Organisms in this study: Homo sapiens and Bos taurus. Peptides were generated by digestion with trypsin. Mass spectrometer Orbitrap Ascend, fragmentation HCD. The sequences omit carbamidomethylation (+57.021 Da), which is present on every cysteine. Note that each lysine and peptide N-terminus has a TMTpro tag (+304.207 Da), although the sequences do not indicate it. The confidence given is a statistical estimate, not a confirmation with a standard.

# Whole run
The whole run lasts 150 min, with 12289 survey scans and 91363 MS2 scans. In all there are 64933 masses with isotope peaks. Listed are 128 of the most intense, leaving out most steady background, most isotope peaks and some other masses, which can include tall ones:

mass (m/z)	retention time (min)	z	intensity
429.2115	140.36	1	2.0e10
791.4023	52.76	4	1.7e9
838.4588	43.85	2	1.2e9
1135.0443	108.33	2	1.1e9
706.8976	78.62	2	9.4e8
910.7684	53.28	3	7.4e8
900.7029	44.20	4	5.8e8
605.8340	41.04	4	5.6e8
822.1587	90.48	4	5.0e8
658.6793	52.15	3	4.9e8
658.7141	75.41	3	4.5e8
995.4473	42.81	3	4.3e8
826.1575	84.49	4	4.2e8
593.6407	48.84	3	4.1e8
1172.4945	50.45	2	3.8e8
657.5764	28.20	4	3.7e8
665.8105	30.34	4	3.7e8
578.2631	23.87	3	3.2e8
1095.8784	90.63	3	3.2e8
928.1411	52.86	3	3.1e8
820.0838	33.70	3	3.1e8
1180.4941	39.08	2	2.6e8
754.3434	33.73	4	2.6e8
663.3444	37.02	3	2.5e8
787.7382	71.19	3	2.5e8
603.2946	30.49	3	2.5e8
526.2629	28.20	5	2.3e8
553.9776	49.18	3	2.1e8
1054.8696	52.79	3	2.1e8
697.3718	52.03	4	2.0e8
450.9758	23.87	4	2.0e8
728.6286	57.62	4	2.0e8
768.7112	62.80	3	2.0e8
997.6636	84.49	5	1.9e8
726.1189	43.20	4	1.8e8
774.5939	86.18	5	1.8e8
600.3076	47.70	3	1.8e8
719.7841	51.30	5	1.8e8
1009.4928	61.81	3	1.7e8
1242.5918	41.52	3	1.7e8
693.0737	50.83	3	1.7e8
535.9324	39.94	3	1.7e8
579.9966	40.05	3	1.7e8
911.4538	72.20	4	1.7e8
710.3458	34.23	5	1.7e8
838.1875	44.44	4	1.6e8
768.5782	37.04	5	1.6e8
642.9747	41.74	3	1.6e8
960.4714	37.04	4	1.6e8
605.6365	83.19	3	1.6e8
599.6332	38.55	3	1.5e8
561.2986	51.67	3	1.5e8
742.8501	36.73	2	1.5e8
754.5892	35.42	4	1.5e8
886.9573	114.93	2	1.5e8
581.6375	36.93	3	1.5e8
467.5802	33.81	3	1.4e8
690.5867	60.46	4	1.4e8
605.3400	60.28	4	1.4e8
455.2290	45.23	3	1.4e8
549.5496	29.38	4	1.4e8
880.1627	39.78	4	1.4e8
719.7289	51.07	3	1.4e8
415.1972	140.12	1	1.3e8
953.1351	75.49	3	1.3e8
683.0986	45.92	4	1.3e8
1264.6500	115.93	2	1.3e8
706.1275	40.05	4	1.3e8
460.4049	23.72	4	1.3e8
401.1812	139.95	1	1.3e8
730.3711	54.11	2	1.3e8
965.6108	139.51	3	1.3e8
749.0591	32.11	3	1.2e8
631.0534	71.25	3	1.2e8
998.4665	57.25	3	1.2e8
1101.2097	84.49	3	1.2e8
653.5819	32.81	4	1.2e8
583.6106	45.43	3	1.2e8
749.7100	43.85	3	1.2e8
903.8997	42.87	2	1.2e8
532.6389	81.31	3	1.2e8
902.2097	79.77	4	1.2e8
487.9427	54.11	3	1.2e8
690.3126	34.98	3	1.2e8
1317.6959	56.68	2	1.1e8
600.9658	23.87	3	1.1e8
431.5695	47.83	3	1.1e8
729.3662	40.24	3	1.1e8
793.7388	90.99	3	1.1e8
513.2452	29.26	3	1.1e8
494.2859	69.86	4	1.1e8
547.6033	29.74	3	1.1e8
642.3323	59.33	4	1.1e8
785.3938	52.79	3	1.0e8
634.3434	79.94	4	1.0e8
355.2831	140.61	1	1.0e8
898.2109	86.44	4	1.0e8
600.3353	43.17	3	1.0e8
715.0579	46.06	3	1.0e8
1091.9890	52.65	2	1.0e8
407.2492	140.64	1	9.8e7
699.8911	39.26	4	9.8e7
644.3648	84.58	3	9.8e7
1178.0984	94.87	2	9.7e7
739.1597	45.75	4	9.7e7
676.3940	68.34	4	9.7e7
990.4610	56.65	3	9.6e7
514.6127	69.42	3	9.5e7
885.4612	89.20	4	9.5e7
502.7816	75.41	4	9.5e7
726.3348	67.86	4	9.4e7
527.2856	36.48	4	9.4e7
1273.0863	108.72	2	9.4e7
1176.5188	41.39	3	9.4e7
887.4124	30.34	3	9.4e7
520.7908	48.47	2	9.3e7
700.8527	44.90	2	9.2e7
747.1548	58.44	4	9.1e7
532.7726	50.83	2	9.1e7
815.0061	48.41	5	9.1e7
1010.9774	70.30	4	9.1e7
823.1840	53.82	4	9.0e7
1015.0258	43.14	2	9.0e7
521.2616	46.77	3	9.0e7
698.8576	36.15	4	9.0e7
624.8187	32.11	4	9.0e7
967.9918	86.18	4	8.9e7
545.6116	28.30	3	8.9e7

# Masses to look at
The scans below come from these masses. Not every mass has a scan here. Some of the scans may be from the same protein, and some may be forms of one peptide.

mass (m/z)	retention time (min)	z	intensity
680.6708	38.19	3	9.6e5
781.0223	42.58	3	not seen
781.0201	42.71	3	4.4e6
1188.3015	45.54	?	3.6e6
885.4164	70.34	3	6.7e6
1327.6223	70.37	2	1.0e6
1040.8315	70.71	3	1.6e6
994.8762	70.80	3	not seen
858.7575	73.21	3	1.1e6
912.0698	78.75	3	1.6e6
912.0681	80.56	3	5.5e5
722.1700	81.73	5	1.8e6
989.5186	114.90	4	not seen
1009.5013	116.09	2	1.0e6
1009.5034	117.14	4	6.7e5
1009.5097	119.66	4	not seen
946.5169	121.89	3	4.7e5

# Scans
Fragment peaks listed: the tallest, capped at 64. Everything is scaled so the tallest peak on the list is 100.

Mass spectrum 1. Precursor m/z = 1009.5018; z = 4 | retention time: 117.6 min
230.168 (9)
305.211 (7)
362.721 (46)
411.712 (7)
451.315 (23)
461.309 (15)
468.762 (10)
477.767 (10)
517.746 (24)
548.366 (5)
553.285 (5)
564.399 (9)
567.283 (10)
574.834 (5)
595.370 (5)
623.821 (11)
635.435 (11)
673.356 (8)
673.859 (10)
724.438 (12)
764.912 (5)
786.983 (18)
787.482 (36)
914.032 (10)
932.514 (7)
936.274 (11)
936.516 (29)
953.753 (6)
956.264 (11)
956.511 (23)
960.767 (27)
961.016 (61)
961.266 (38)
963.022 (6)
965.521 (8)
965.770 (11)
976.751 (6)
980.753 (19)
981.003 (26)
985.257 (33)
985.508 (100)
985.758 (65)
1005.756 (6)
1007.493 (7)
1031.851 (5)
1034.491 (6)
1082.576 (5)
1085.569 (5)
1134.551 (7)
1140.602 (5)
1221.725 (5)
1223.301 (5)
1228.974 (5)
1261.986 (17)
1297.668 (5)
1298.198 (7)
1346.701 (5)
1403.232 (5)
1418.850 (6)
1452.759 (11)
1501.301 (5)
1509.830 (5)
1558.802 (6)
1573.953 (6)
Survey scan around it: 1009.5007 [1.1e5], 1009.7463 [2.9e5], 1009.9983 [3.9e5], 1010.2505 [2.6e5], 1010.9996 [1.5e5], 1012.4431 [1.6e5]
Proposed sequence: RPPS[+79.9663]PDVIVLS[+79.9663]DNEQPSS[+79.9663]PRVNGLTTVALK (75%); else RPPS[+79.9663]PDVIVLSDNEQPS[+79.9663]S[+79.9663]PRVNGLTTVALK (5%)
The site of the modification is ambiguous.
Matched peaks (best match):
* 305.211 = tag ion
* 362.721 = b4-H3PO4++
* 411.712 = b4++
* 451.315 = y1+
* 461.309 = b1+
* 468.762 = b6-H3PO4++
* 517.746 = b6++
* 564.399 = y2+
* 567.283 = b7++
* 574.834 = b8-H3PO4++
* 623.821 = b8++
* 635.435 = y3+
* 673.356 = b9++
* 673.859 = b9++ isotope
* 724.438 = b4-H3PO4+
* 786.983 = y12++
* 936.516 = b6-H3PO4+
* 1007.493 = b15-H3PO4++
* 1034.491 = b6+

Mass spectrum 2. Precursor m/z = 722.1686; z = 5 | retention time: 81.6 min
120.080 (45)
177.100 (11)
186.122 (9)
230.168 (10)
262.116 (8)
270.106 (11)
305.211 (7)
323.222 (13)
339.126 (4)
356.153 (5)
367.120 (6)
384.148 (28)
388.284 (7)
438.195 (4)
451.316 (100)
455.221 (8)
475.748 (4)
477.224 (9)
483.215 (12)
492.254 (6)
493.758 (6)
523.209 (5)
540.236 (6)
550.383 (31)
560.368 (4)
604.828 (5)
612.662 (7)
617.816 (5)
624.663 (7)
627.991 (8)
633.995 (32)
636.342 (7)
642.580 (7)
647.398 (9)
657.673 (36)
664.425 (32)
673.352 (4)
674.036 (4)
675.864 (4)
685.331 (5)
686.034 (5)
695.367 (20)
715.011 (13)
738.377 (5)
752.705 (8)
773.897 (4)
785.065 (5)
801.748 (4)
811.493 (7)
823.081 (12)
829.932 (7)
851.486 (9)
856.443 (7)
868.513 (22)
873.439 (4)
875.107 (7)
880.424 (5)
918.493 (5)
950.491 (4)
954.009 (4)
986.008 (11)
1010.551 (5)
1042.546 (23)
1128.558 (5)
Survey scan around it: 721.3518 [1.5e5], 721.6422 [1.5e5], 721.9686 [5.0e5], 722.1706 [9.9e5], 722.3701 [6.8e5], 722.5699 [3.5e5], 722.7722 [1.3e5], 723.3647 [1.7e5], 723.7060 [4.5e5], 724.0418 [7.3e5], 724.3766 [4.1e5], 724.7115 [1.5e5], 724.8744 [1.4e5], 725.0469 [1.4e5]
Proposed sequence: not identified

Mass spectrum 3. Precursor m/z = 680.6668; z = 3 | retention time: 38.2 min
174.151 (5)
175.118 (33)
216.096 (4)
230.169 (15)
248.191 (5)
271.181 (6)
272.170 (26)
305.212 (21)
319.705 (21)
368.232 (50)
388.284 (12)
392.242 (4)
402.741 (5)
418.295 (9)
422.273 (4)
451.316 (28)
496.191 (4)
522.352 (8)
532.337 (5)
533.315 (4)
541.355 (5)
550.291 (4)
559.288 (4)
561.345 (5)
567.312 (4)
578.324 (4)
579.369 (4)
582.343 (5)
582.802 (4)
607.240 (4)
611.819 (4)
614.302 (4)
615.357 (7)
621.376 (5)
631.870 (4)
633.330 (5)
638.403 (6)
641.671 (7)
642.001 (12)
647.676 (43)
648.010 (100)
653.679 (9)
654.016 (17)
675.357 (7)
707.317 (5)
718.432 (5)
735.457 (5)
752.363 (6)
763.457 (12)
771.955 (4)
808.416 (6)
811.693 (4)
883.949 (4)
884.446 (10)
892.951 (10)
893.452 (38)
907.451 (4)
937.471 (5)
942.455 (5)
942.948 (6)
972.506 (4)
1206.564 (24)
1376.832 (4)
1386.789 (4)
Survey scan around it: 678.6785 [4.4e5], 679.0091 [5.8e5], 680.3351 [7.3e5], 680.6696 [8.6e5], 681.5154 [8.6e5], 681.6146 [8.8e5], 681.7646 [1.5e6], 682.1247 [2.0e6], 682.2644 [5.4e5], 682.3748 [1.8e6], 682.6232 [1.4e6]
Proposed sequence: ICTEQSNS[+79.9663]PPPIRR via the M+1 peak (90%)
Matched peaks:
* 175.118 = y1+
* 271.181 = y4++
* 305.212 = tag ion
* 319.705 = y5++
* 368.232 = y6++
* 402.741 = y7-H3PO4++
* 418.295 = b1+
* 541.355 = y4+
* 561.345 = int(PPPIR)
* 567.312 = y10-H3PO4++
* 578.324 = b2+
* 621.376 = y5-NH3+
* 638.403 = y5+
* 647.676 = parent-H3PO4+++
* 648.010 = parent-H3PO4+++ isotope
* 718.432 = y6-NH3+
* 735.457 = y6+
* 808.416 = b4+
* 883.949 = b13-H3PO4++
* 884.446 = y7-H2O+
* 1206.564 = b8-H3PO4+

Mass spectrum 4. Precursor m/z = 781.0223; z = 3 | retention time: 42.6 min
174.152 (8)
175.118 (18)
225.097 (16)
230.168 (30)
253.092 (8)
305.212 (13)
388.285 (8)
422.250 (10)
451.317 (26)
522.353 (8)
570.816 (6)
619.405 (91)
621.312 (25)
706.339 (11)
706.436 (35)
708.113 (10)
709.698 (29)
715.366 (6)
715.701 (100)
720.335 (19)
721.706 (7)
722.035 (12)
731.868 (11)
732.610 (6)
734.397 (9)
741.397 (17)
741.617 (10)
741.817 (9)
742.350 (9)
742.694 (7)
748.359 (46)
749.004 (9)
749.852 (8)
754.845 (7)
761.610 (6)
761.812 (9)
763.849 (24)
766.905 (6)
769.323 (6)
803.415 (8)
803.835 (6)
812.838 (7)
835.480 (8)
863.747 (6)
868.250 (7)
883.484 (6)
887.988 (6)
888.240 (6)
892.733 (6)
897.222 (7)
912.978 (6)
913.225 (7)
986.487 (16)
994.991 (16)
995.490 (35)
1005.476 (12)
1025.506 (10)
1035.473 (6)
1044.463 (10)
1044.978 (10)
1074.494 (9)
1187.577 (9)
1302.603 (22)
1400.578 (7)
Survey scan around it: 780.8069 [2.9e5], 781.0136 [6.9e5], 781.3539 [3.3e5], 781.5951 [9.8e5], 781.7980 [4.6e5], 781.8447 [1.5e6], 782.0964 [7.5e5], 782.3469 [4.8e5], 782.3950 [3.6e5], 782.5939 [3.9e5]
Proposed sequence: GSGDIS[+79.9663]SDS[+79.9663]IDHSPAK (65%); else GSGDISS[+79.9663]DS[+79.9663]IDHSPAK (30%)
The site of the modification is ambiguous.
Matched peaks (best match):
* 305.212 = tag ion
* 422.250 = y5++
* 451.317 = y1+
* 522.353 = y2+
* 570.816 = y8-H3PO4++
* 619.405 = y3+
* 621.312 = b4+
* 706.436 = y4+
* 734.397 = b5+
* 748.359 = parent-H3PO4+++
* 769.323 = b12-H3PO4++
* 803.415 = b6-H3PO4+
* 812.838 = b13-H3PO4++
* 1005.476 = b8-H3PO4+
* 1400.578 = b11-H3PO4+

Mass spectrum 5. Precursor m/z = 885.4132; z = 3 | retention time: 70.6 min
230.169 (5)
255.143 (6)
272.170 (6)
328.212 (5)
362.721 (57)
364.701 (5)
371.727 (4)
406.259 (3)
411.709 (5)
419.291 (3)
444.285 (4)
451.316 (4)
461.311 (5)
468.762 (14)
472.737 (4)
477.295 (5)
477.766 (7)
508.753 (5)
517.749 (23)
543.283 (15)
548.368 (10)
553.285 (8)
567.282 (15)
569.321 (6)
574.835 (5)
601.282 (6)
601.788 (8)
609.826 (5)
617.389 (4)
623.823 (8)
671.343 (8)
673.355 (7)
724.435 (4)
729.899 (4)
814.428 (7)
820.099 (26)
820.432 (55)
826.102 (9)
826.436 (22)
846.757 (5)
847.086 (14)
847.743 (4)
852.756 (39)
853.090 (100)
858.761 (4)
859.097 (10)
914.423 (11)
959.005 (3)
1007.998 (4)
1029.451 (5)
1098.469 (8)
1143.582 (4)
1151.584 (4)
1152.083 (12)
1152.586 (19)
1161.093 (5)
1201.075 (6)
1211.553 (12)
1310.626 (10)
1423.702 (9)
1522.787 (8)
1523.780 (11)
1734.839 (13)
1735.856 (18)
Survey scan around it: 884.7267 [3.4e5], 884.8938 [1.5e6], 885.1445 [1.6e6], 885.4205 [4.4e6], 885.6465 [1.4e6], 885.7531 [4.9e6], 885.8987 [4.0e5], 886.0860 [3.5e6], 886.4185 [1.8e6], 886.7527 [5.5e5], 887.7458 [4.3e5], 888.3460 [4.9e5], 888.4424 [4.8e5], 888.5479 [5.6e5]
Proposed sequence: RPPS[+79.9663]PDVIVLS[+79.9663]DNEQPSSPR (99%)
Matched peaks:
* 255.143 = y2-NH3+
* 272.170 = y2+
* 328.212 = b3++
* 362.721 = b4-H3PO4++
* 411.709 = b4++
* 461.311 = b1+
* 468.762 = b6-H3PO4++
* 517.749 = b6++
* 543.283 = y5+
* 567.282 = b7++
* 574.835 = b8-H3PO4++
* 623.823 = b8++
* 671.343 = y6+
* 673.355 = b9++
* 724.435 = b4-H3PO4+
* 729.899 = b10++
* 852.756 = parent-H3PO4+++
* 853.090 = parent-H3PO4+++ isotope
* 914.423 = y8+
* 1029.451 = y9+
* 1098.469 = y10-H3PO4+
* 1211.553 = y11-H3PO4+
* 1310.626 = y12-H3PO4+
* 1423.702 = y13-H3PO4+
* 1734.839 = y16-H3PO4+
* 1735.856 = y16-H3PO4+ isotope

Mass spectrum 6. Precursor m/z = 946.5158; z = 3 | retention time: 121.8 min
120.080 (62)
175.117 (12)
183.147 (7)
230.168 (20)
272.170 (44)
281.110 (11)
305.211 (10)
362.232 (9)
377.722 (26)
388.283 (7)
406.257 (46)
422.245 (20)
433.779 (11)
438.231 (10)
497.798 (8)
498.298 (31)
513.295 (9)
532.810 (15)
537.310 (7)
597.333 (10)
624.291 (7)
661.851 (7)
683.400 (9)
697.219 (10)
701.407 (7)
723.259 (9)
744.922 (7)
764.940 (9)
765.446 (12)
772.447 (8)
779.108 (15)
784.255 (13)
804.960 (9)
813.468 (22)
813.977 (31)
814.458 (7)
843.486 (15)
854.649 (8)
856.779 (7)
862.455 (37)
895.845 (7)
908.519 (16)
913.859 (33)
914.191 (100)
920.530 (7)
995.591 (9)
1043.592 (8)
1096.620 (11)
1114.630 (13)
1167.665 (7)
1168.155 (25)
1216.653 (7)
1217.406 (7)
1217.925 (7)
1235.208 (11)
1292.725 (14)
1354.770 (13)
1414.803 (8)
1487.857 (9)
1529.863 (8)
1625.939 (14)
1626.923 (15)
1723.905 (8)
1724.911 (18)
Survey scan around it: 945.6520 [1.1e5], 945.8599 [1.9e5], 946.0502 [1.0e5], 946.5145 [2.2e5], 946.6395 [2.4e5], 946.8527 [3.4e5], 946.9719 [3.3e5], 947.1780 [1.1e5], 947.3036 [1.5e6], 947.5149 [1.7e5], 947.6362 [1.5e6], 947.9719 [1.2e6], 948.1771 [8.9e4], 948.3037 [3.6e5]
Proposed sequence: TPPTAALSAPPPLISTLGGRPVS[+79.9663]PR (90%)
Matched peaks:
* 175.117 = y1+
* 272.170 = y2+
* 305.211 = tag ion
* 406.257 = b1+
* 438.231 = int(PPTAA)
* 537.310 = y5-H3PO4+
* 683.400 = b4-H2O+
* 701.407 = b4+
* 764.940 = y15-H3PO4++
* 765.446 = y15-H3PO4++ isotope
* 772.447 = b5+
* 813.468 = y16-H3PO4++
* 813.977 = y16-H3PO4++ isotope
* 843.486 = b6+
* 862.455 = y16++
* 913.859 = parent-H3PO4+++
* 914.191 = parent-H3PO4+++ isotope
* 920.530 = y9-H3PO4+
* 1043.592 = b8+
* 1096.620 = b9-H2O+
* 1114.630 = b9+
* 1167.665 = y24-H3PO4++
* 1216.653 = y24++
* 1625.939 = y16-H3PO4+
* 1723.905 = y16+

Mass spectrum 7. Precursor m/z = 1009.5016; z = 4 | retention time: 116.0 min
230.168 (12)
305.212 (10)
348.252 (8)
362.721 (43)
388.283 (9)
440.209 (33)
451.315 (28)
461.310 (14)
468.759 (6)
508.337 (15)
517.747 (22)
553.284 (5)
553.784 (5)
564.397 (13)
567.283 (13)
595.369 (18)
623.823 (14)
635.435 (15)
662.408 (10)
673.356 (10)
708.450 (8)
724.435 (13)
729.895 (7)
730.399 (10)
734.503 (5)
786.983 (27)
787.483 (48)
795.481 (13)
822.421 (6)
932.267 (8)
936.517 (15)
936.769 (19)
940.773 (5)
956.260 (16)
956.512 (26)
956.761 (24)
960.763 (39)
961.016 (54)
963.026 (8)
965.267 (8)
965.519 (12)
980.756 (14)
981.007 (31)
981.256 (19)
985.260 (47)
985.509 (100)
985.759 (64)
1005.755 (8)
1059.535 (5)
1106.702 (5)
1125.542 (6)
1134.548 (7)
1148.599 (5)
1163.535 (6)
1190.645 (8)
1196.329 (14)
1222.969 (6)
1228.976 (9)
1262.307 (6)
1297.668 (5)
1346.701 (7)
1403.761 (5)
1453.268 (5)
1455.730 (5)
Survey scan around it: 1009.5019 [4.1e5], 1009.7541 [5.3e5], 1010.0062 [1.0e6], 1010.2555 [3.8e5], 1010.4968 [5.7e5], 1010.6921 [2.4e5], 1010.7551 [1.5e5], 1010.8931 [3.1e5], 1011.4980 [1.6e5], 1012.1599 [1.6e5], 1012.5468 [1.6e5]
Against scan 5, the neutral mass is about 1380.76 Da heavier. Recurring here: scan 5's b1+, b6++, b7++, b8++, b9++ and b10++.
Proposed sequence: RPPS[+79.9663]PDVIVLS[+79.9663]DNEQPSS[+79.9663]PRVNGLTTVALK (50%); else RPPS[+79.9663]PDVIVLSDNEQPS[+79.9663]S[+79.9663]PRVNGLTTVALK (35%)
The site of the modification is ambiguous.
Matched peaks (best match):
* 305.212 = tag ion
* 362.721 = b4-H3PO4++
* 451.315 = y1+
* 461.310 = b1+
* 468.759 = b6-H3PO4++
* 517.747 = b6++
* 564.397 = y2+
* 567.283 = b7++
* 623.823 = b8++
* 635.435 = y3+
* 673.356 = b9++
* 724.435 = b4-H3PO4+
* 729.895 = b10++
* 730.399 = b10++ isotope
* 734.503 = y4+
* 786.983 = y12++
* 787.483 = y12++ isotope
* 936.517 = b6-H3PO4+
* 1106.702 = y8+

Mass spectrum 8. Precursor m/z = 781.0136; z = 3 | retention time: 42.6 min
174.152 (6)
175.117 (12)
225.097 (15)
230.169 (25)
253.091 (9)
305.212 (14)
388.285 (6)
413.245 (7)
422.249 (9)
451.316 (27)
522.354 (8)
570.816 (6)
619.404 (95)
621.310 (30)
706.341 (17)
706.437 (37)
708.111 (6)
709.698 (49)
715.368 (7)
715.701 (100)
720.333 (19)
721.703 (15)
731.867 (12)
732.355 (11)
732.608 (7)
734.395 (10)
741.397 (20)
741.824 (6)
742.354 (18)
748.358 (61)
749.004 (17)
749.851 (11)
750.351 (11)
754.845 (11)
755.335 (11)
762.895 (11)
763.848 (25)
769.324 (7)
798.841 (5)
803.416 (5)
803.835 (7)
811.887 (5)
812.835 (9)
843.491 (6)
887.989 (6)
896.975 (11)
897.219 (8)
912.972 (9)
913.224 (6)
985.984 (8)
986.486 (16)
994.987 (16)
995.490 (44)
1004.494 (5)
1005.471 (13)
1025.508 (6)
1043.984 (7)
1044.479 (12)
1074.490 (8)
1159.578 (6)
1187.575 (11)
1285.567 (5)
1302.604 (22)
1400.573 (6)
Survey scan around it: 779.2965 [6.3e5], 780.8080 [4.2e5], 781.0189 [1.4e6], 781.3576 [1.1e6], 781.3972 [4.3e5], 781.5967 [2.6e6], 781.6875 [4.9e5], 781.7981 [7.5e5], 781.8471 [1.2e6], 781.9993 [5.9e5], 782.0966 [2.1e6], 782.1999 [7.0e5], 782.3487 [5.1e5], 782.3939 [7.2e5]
Proposed sequence: GSGDIS[+79.9663]SDS[+79.9663]IDHSPAK (60%); else GSGDISS[+79.9663]DS[+79.9663]IDHSPAK (35%)
The site of the modification is ambiguous.
Matched peaks (best match):
* 305.212 = tag ion
* 413.245 = y5-H2O++
* 422.249 = y5++
* 451.316 = y1+
* 522.354 = y2+
* 570.816 = y8-H3PO4++
* 619.404 = y3+
* 621.310 = b4+
* 706.437 = y4+
* 734.395 = b5+
* 748.358 = parent-H3PO4+++
* 755.335 = y11-H3PO4++
* 769.324 = b12-H3PO4++
* 803.416 = b6-H3PO4+
* 811.887 = y12-H3PO4++
* 812.835 = b13-H3PO4++
* 843.491 = y5+
* 1005.471 = b8-H3PO4+
* 1400.573 = b11-H3PO4+

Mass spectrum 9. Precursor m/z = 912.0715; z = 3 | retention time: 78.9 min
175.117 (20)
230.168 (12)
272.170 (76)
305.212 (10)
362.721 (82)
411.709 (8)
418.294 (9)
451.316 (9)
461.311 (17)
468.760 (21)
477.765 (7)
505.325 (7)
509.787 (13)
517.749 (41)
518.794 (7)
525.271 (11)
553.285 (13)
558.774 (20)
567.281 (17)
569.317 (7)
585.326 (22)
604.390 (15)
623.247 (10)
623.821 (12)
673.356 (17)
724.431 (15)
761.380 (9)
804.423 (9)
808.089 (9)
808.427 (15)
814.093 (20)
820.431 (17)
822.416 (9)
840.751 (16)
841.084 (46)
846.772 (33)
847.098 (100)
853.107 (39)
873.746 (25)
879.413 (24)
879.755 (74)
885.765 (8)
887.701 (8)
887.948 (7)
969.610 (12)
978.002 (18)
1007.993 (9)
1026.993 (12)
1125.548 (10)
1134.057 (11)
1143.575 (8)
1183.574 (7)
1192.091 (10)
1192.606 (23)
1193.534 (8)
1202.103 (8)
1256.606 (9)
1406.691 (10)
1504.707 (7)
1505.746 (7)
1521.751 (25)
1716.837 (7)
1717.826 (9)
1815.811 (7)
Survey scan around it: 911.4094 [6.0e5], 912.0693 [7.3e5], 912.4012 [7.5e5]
Compared with scan 5, this peptide measures about 79.97 Da heavier. The peaks in common include that scan's b1+, b4++, b6++, b7++, b8++, b9++ and y2+. Shifted by that mass: that scan's y5+ to 623.247.
Proposed sequence: RPPS[+79.9663]PDVIVLS[+79.9663]DNEQPSS[+79.9663]PR (80%); else RPPS[+79.9663]PDVIVLS[+79.9663]DNEQPS[+79.9663]SPR (5%)
The site of the modification is ambiguous.
Matched peaks (best match):
* 175.117 = y1+
* 272.170 = y2+
* 305.212 = tag ion
* 362.721 = b4-H3PO4++
* 411.709 = b4++
* 461.311 = b1+
* 468.760 = b6-H3PO4++
* 517.749 = b6++
* 525.271 = y5-H3PO4+
* 558.774 = b7-NH3++
* 567.281 = b7++
* 623.247 = y5+
* 623.821 = b8++
* 673.356 = b9++
* 724.431 = b4-H3PO4+
* 822.416 = b4+
* 879.413 = parent-H3PO4+++

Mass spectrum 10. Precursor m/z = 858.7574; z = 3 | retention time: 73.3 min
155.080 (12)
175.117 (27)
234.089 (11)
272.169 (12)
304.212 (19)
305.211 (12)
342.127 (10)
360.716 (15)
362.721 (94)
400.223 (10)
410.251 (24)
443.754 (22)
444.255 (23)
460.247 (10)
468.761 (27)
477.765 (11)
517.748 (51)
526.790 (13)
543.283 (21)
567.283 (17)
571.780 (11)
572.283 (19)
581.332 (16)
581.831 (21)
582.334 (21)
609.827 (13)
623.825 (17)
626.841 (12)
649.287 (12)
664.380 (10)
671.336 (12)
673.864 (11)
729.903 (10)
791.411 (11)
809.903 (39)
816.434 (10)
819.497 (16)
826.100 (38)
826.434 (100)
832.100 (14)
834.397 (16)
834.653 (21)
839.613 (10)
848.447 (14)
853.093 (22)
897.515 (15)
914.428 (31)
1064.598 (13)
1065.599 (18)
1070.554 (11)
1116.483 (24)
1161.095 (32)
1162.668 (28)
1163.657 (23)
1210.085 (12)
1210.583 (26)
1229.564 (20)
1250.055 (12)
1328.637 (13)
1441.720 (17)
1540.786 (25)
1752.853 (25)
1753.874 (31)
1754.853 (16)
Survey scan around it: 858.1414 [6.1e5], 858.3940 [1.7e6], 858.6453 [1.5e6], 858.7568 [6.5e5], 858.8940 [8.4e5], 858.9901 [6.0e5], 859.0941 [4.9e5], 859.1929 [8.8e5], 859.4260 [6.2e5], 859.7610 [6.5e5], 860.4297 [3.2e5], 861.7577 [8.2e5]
Compared with scan 5, this peptide measures about 79.97 Da lighter. Shared peaks include scan 5's b6++, b7++, b8++, b10++, y2+, y5+, y6+ and y8+.
Proposed sequence: RPPS[+79.9663]PDVIVLSDNEQPSSPR (99%)
Matched peaks:
* 175.117 = y1+
* 272.169 = y2+
* 305.211 = tag ion
* 362.721 = b4-H3PO4++
* 468.761 = b6-H3PO4++
* 517.748 = b6++
* 543.283 = y5+
* 567.283 = b7++
* 623.825 = b8++
* 671.336 = y6+
* 729.903 = b10++
* 826.100 = parent-H3PO4+++
* 826.434 = parent-H3PO4+++ isotope
* 853.093 = parent-NH3+++
* 914.428 = y8+
* 1116.483 = y10+
* 1229.564 = y11+
* 1328.637 = y12+
* 1441.720 = y13+
* 1540.786 = y14+
* 1752.853 = y16+

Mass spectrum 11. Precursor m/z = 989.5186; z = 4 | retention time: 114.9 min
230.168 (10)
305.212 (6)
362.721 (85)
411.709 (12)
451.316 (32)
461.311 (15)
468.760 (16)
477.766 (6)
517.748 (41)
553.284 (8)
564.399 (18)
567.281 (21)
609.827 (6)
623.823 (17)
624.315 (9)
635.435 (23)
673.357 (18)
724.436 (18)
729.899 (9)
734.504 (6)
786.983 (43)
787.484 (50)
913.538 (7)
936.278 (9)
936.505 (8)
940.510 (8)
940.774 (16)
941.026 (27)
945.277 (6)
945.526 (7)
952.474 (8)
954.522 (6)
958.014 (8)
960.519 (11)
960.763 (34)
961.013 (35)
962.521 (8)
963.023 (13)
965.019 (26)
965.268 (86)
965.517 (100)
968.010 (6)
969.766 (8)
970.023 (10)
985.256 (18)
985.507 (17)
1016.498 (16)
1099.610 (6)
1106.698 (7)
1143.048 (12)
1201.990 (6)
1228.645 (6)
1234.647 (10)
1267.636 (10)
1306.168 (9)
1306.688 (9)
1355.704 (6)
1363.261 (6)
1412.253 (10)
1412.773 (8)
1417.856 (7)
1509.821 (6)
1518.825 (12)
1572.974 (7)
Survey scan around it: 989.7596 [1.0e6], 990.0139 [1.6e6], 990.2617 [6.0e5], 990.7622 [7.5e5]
Compared with scan 5, this peptide measures about 1300.83 Da heavier. Shared peaks include scan 5's b1+, b4++, b6++, b7++, b8++, b9++ and b10++. Shifted by that mass: that scan's y2+ to 1572.974 (y12+ here).
Proposed sequence: RPPS[+79.9663]PDVIVLSDNEQPSS[+79.9663]PRVNGLTTVALK (98%)
Matched peaks:
* 305.212 = tag ion
* 362.721 = b4-H3PO4++
* 411.709 = b4++
* 451.316 = y1+
* 461.311 = b1+
* 468.760 = b6-H3PO4++
* 517.748 = b6++
* 564.399 = y2+
* 567.281 = b7++
* 623.823 = b8++
* 635.435 = y3+
* 673.357 = b9++
* 724.436 = b4-H3PO4+
* 729.899 = b10++
* 734.504 = y4+
* 786.983 = y12++
* 787.484 = y12++ isotope
* 913.538 = y15-H3PO4++
* 936.505 = b6-H3PO4+
* 952.474 = b14++
* 962.521 = y15++
* 963.023 = y15++ isotope
* 965.019 = parent-H3PO4++++
* 965.268 = parent-H3PO4++++ isotope
* 965.517 = parent-H3PO4++++ 2nd isotope
* 985.256 = parent-NH3++++
* 985.507 = parent-NH3++++ isotope
* 1016.498 = b15++
* 1106.698 = y8+
* 1143.048 = b18-H3PO4++
* 1572.974 = y12+

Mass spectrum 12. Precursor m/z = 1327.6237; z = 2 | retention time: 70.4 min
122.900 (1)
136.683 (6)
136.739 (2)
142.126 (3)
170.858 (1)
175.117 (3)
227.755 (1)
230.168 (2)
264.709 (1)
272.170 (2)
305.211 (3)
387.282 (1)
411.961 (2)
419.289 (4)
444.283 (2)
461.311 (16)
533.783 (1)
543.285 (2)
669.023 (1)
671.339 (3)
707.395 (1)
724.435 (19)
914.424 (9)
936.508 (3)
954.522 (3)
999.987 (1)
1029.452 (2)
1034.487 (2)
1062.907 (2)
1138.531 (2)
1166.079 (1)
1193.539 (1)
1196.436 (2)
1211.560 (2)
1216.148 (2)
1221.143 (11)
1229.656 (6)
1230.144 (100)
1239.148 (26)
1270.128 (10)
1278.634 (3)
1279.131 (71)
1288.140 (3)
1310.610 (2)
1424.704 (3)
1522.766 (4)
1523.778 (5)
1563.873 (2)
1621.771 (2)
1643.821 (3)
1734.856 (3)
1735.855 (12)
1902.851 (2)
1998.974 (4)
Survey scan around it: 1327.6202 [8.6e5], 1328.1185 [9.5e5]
The same neutral mass as scan 5, in a different charge state and at about the same time. Recurring here: that scan's b1+, y2+, y5+, y6+, y8+ and y9+.
Proposed sequence: RPPS[+79.9663]PDVIVLS[+79.9663]DNEQPSSPR (99%)
Matched peaks:
* 175.117 = y1+
* 272.170 = y2+
* 305.211 = tag ion
* 461.311 = b1+
* 543.285 = y5+
* 671.339 = y6+
* 724.435 = b4-H3PO4+
* 914.424 = y8+
* 936.508 = b6-H3PO4+
* 1029.452 = y9+
* 1034.487 = b6+
* 1196.436 = y10+
* 1211.560 = y11-H3PO4+
* 1278.634 = parent-H3PO4++
* 1310.610 = y12-H3PO4+
* 1522.766 = y14-H3PO4+
* 1523.778 = y14-H3PO4+ isotope
* 1734.856 = y16-H3PO4+

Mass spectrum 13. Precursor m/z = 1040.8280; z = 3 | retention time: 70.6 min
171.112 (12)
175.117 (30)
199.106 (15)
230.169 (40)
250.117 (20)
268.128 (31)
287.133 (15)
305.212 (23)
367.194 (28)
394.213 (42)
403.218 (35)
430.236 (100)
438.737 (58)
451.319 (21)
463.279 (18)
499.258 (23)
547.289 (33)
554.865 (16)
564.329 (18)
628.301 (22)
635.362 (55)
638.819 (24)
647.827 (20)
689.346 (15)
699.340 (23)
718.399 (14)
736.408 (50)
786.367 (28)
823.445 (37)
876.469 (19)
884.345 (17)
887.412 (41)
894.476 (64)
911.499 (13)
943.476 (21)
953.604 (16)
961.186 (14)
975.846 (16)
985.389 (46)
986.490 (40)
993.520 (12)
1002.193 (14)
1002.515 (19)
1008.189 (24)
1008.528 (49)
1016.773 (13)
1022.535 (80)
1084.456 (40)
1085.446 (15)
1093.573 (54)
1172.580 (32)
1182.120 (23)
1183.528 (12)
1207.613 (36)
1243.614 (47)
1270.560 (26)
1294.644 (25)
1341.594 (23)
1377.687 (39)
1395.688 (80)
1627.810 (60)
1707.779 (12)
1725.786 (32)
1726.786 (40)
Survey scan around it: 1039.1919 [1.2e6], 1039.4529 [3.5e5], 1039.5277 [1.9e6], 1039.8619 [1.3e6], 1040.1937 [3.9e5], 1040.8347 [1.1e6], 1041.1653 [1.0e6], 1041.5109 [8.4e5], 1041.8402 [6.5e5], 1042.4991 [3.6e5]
Proposed sequence: GTTATSAQANSTPTSVASVVTSAES[+79.9663]PASR (98%)
Matched peaks:
* 171.112 = int(VA)
* 175.117 = y1+
* 199.106 = int(TP)
* 287.133 = int(SAQ)
* 305.212 = tag ion
* 430.236 = y4+
* 463.279 = b2+
* 499.258 = y5-H3PO4+
* 564.329 = b3+
* 628.301 = y6-H3PO4+
* 635.362 = b4+
* 699.340 = y7-H3PO4+
* 718.399 = b5-H2O+
* 736.408 = b5+
* 786.367 = y8-H3PO4+
* 823.445 = b6+
* 876.469 = b7-H2O+
* 884.345 = y8+
* 887.412 = y9-H3PO4+
* 894.476 = b7+
* 985.389 = y9+
* 986.490 = y10-H3PO4+
* 1022.535 = b8+
* 1084.456 = y10+
* 1093.573 = b9+
* 1172.580 = y12-H3PO4+
* 1183.528 = y11+
* 1207.613 = b10+
* 1243.614 = y13-H3PO4+
* 1270.560 = y12+
* 1294.644 = b11+
* 1341.594 = y13+
* 1377.687 = b12-H2O+
* 1395.688 = b12+
* 1627.810 = y17-H3PO4+
* 1707.779 = y17-H2O+
* 1725.786 = y17+
* 1726.786 = y17+ isotope

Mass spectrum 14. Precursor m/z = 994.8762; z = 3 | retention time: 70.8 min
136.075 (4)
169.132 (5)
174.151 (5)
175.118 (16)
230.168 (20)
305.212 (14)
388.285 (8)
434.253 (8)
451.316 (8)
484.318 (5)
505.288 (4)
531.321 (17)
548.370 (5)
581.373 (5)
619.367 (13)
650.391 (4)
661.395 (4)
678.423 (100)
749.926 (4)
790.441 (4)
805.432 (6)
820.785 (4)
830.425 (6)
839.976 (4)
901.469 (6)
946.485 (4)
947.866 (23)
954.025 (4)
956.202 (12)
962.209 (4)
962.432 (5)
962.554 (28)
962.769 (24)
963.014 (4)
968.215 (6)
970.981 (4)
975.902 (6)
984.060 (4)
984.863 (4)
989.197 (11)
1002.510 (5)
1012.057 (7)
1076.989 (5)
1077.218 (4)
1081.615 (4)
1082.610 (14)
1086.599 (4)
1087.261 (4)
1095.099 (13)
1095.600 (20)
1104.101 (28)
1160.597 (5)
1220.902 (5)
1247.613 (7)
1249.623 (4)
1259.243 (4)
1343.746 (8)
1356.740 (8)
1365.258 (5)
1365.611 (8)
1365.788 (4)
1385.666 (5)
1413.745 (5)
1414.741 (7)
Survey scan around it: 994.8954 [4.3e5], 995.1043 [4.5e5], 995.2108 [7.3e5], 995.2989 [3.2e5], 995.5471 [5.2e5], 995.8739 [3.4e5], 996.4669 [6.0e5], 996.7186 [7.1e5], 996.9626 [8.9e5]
Proposed sequence: EATAQKPTGSVGSTVTT[+79.9663]PPPLVR (65%); else EATAQKPTGSVGSTVT[+79.9663]TPPPLVR (10%); else EATAQKPTGSVGST[+79.9663]VTTPPPLVR (10%); else EATAQKPTGSVGS[+79.9663]TVTTPPPLVR (10%)
The site of the modification is ambiguous.
Matched peaks (best match):
* 175.118 = y1+
* 305.212 = tag ion
* 434.253 = b1+
* 484.318 = y4+
* 505.288 = b2+
* 581.373 = y5+
* 619.367 = b6++
* 661.395 = y6-NH3+
* 678.423 = y6+
* 790.441 = b10++
* 805.432 = b5+
* 839.976 = b11++
* 954.025 = b14-NH3++
* 962.209 = parent-H3PO4+++
* 989.197 = parent-NH3+++
* 1012.057 = b15++
* 1104.101 = b17-H3PO4++
* 1160.597 = y10+
* 1247.613 = y11+

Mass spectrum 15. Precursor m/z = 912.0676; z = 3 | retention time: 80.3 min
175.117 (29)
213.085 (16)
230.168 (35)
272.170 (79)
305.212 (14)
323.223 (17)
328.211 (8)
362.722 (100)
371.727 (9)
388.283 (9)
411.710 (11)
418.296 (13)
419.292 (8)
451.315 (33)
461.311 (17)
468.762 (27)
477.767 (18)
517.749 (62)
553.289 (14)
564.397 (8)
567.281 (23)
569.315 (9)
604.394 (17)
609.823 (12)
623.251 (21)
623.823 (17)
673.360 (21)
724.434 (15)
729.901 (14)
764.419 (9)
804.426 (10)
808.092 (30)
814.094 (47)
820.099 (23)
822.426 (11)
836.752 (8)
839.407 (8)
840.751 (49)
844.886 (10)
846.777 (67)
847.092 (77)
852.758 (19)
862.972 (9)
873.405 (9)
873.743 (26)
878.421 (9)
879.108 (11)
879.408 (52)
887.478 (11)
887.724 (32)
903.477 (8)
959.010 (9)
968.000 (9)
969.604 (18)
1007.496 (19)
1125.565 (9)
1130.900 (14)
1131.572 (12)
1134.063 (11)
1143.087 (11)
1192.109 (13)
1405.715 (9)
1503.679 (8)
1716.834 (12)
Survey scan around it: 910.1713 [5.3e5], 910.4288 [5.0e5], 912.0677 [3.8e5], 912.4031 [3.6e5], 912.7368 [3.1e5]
Relative to scan 12, this peptide measures about 79.95 Da heavier. Recurring here: that scan's b1+, y1+ and y2+.
Proposed sequence: RPPS[+79.9663]PDVIVLS[+79.9663]DNEQPSS[+79.9663]PR (95%)
Matched peaks:
* 175.117 = y1+
* 272.170 = y2+
* 305.212 = tag ion
* 328.211 = b3++
* 362.722 = b4-H3PO4++
* 411.710 = b4++
* 461.311 = b1+
* 468.762 = b6-H3PO4++
* 517.749 = b6++
* 567.281 = b7++
* 623.251 = y5+
* 623.823 = b8++
* 673.360 = b9++
* 724.434 = b4-H3PO4+
* 729.901 = b10++
* 879.408 = parent-H3PO4+++
* 1007.496 = b15-H3PO4++
* 1503.679 = y13-H3PO4+

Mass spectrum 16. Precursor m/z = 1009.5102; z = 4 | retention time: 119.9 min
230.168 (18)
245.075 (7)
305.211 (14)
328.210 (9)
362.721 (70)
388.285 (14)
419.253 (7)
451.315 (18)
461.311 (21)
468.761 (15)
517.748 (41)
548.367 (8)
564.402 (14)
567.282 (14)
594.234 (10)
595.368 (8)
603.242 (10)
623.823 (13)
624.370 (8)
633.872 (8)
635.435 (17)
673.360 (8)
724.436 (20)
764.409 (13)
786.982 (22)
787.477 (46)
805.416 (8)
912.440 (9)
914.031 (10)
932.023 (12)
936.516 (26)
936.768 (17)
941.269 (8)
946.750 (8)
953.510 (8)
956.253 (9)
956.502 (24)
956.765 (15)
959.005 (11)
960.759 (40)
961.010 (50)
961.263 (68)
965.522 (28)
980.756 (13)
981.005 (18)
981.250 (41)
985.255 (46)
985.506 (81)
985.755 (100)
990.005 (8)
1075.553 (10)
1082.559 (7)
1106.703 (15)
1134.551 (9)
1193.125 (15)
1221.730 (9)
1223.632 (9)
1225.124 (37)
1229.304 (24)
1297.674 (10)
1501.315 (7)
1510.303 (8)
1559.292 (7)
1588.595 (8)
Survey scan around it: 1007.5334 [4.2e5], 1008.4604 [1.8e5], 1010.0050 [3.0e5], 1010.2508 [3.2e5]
Relative to scan 11, this peptide measures about 79.97 Da heavier. Shared peaks include scan 11's b7++, b8++, b9++, y1+, y2+, y3+, y8+ and y12++.
Proposed sequence: RPPS[+79.9663]PDVIVLS[+79.9663]DNEQPSS[+79.9663]PRVNGLTTVALK (75%); else RPPS[+79.9663]PDVIVLSDNEQPS[+79.9663]S[+79.9663]PRVNGLTTVALK (5%); else RPPS[+79.9663]PDVIVLS[+79.9663]DNEQPS[+79.9663]SPRVNGLTTVALK (5%)
The site of the modification is ambiguous.
Matched peaks (best match):
* 305.211 = tag ion
* 328.210 = b3++
* 362.721 = b4-H3PO4++
* 451.315 = y1+
* 461.311 = b1+
* 468.761 = b6-H3PO4++
* 517.748 = b6++
* 564.402 = y2+
* 567.282 = b7++
* 623.823 = b8++
* 624.370 = b9-H3PO4++
* 635.435 = y3+
* 673.360 = b9++
* 724.436 = b4-H3PO4+
* 764.409 = b11-H3PO4++
* 786.982 = y12++
* 936.516 = b6-H3PO4+
* 953.510 = y15-H2O++
* 1082.559 = y17-NH3++
* 1106.703 = y8+

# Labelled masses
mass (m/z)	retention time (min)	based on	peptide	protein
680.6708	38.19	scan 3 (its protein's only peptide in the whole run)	ICTEQSNS[+79.9663]PPPIRR via the M+1 peak	PTPN14 (rests on one peptide)
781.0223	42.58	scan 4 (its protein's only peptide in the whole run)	GSGDIS[+79.9663]SDS[+79.9663]IDHSPAK (site uncertain)	SUV39H2 (rests on one peptide)
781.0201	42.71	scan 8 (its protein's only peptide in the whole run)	GSGDIS[+79.9663]SDS[+79.9663]IDHSPAK (site uncertain)	SUV39H2 (rests on one peptide)
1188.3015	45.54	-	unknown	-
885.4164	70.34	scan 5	RPPS[+79.9663]PDVIVLS[+79.9663]DNEQPSSPR	GATAD2A
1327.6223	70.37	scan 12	RPPS[+79.9663]PDVIVLS[+79.9663]DNEQPSSPR	GATAD2A
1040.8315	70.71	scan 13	GTTATSAQANSTPTSVASVVTSAES[+79.9663]PASR	GATAD2A
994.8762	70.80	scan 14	EATAQKPTGSVGSTVTT[+79.9663]PPPLVR (site uncertain)	GATAD2A
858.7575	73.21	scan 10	RPPS[+79.9663]PDVIVLSDNEQPSSPR	GATAD2A
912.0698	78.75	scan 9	RPPS[+79.9663]PDVIVLS[+79.9663]DNEQPSS[+79.9663]PR (site uncertain)	GATAD2A
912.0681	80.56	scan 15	RPPS[+79.9663]PDVIVLS[+79.9663]DNEQPSS[+79.9663]PR	GATAD2A
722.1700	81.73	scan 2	unknown	-
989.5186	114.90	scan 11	RPPS[+79.9663]PDVIVLSDNEQPSS[+79.9663]PRVNGLTTVALK	GATAD2A
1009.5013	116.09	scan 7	RPPS[+79.9663]PDVIVLS[+79.9663]DNEQPSS[+79.9663]PRVNGLTTVALK (site uncertain)	GATAD2A
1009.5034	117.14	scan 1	RPPS[+79.9663]PDVIVLS[+79.9663]DNEQPSS[+79.9663]PRVNGLTTVALK (site uncertain)	GATAD2A
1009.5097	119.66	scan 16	RPPS[+79.9663]PDVIVLS[+79.9663]DNEQPSS[+79.9663]PRVNGLTTVALK (site uncertain)	GATAD2A
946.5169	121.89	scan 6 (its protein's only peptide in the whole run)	TPPTAALSAPPPLISTLGGRPVS[+79.9663]PR	AUTS2 (rests on one peptide)

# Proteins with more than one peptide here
- Scans 1, 5, 7, 9, 10, 11, 12, 13, 14, 15 and 16: 4 peptides of Transcriptional repressor p66-alpha (GATAD2A, Q86YP4). These scans cover residues 97-126, 173-195 and 316-344 of its 633 residues.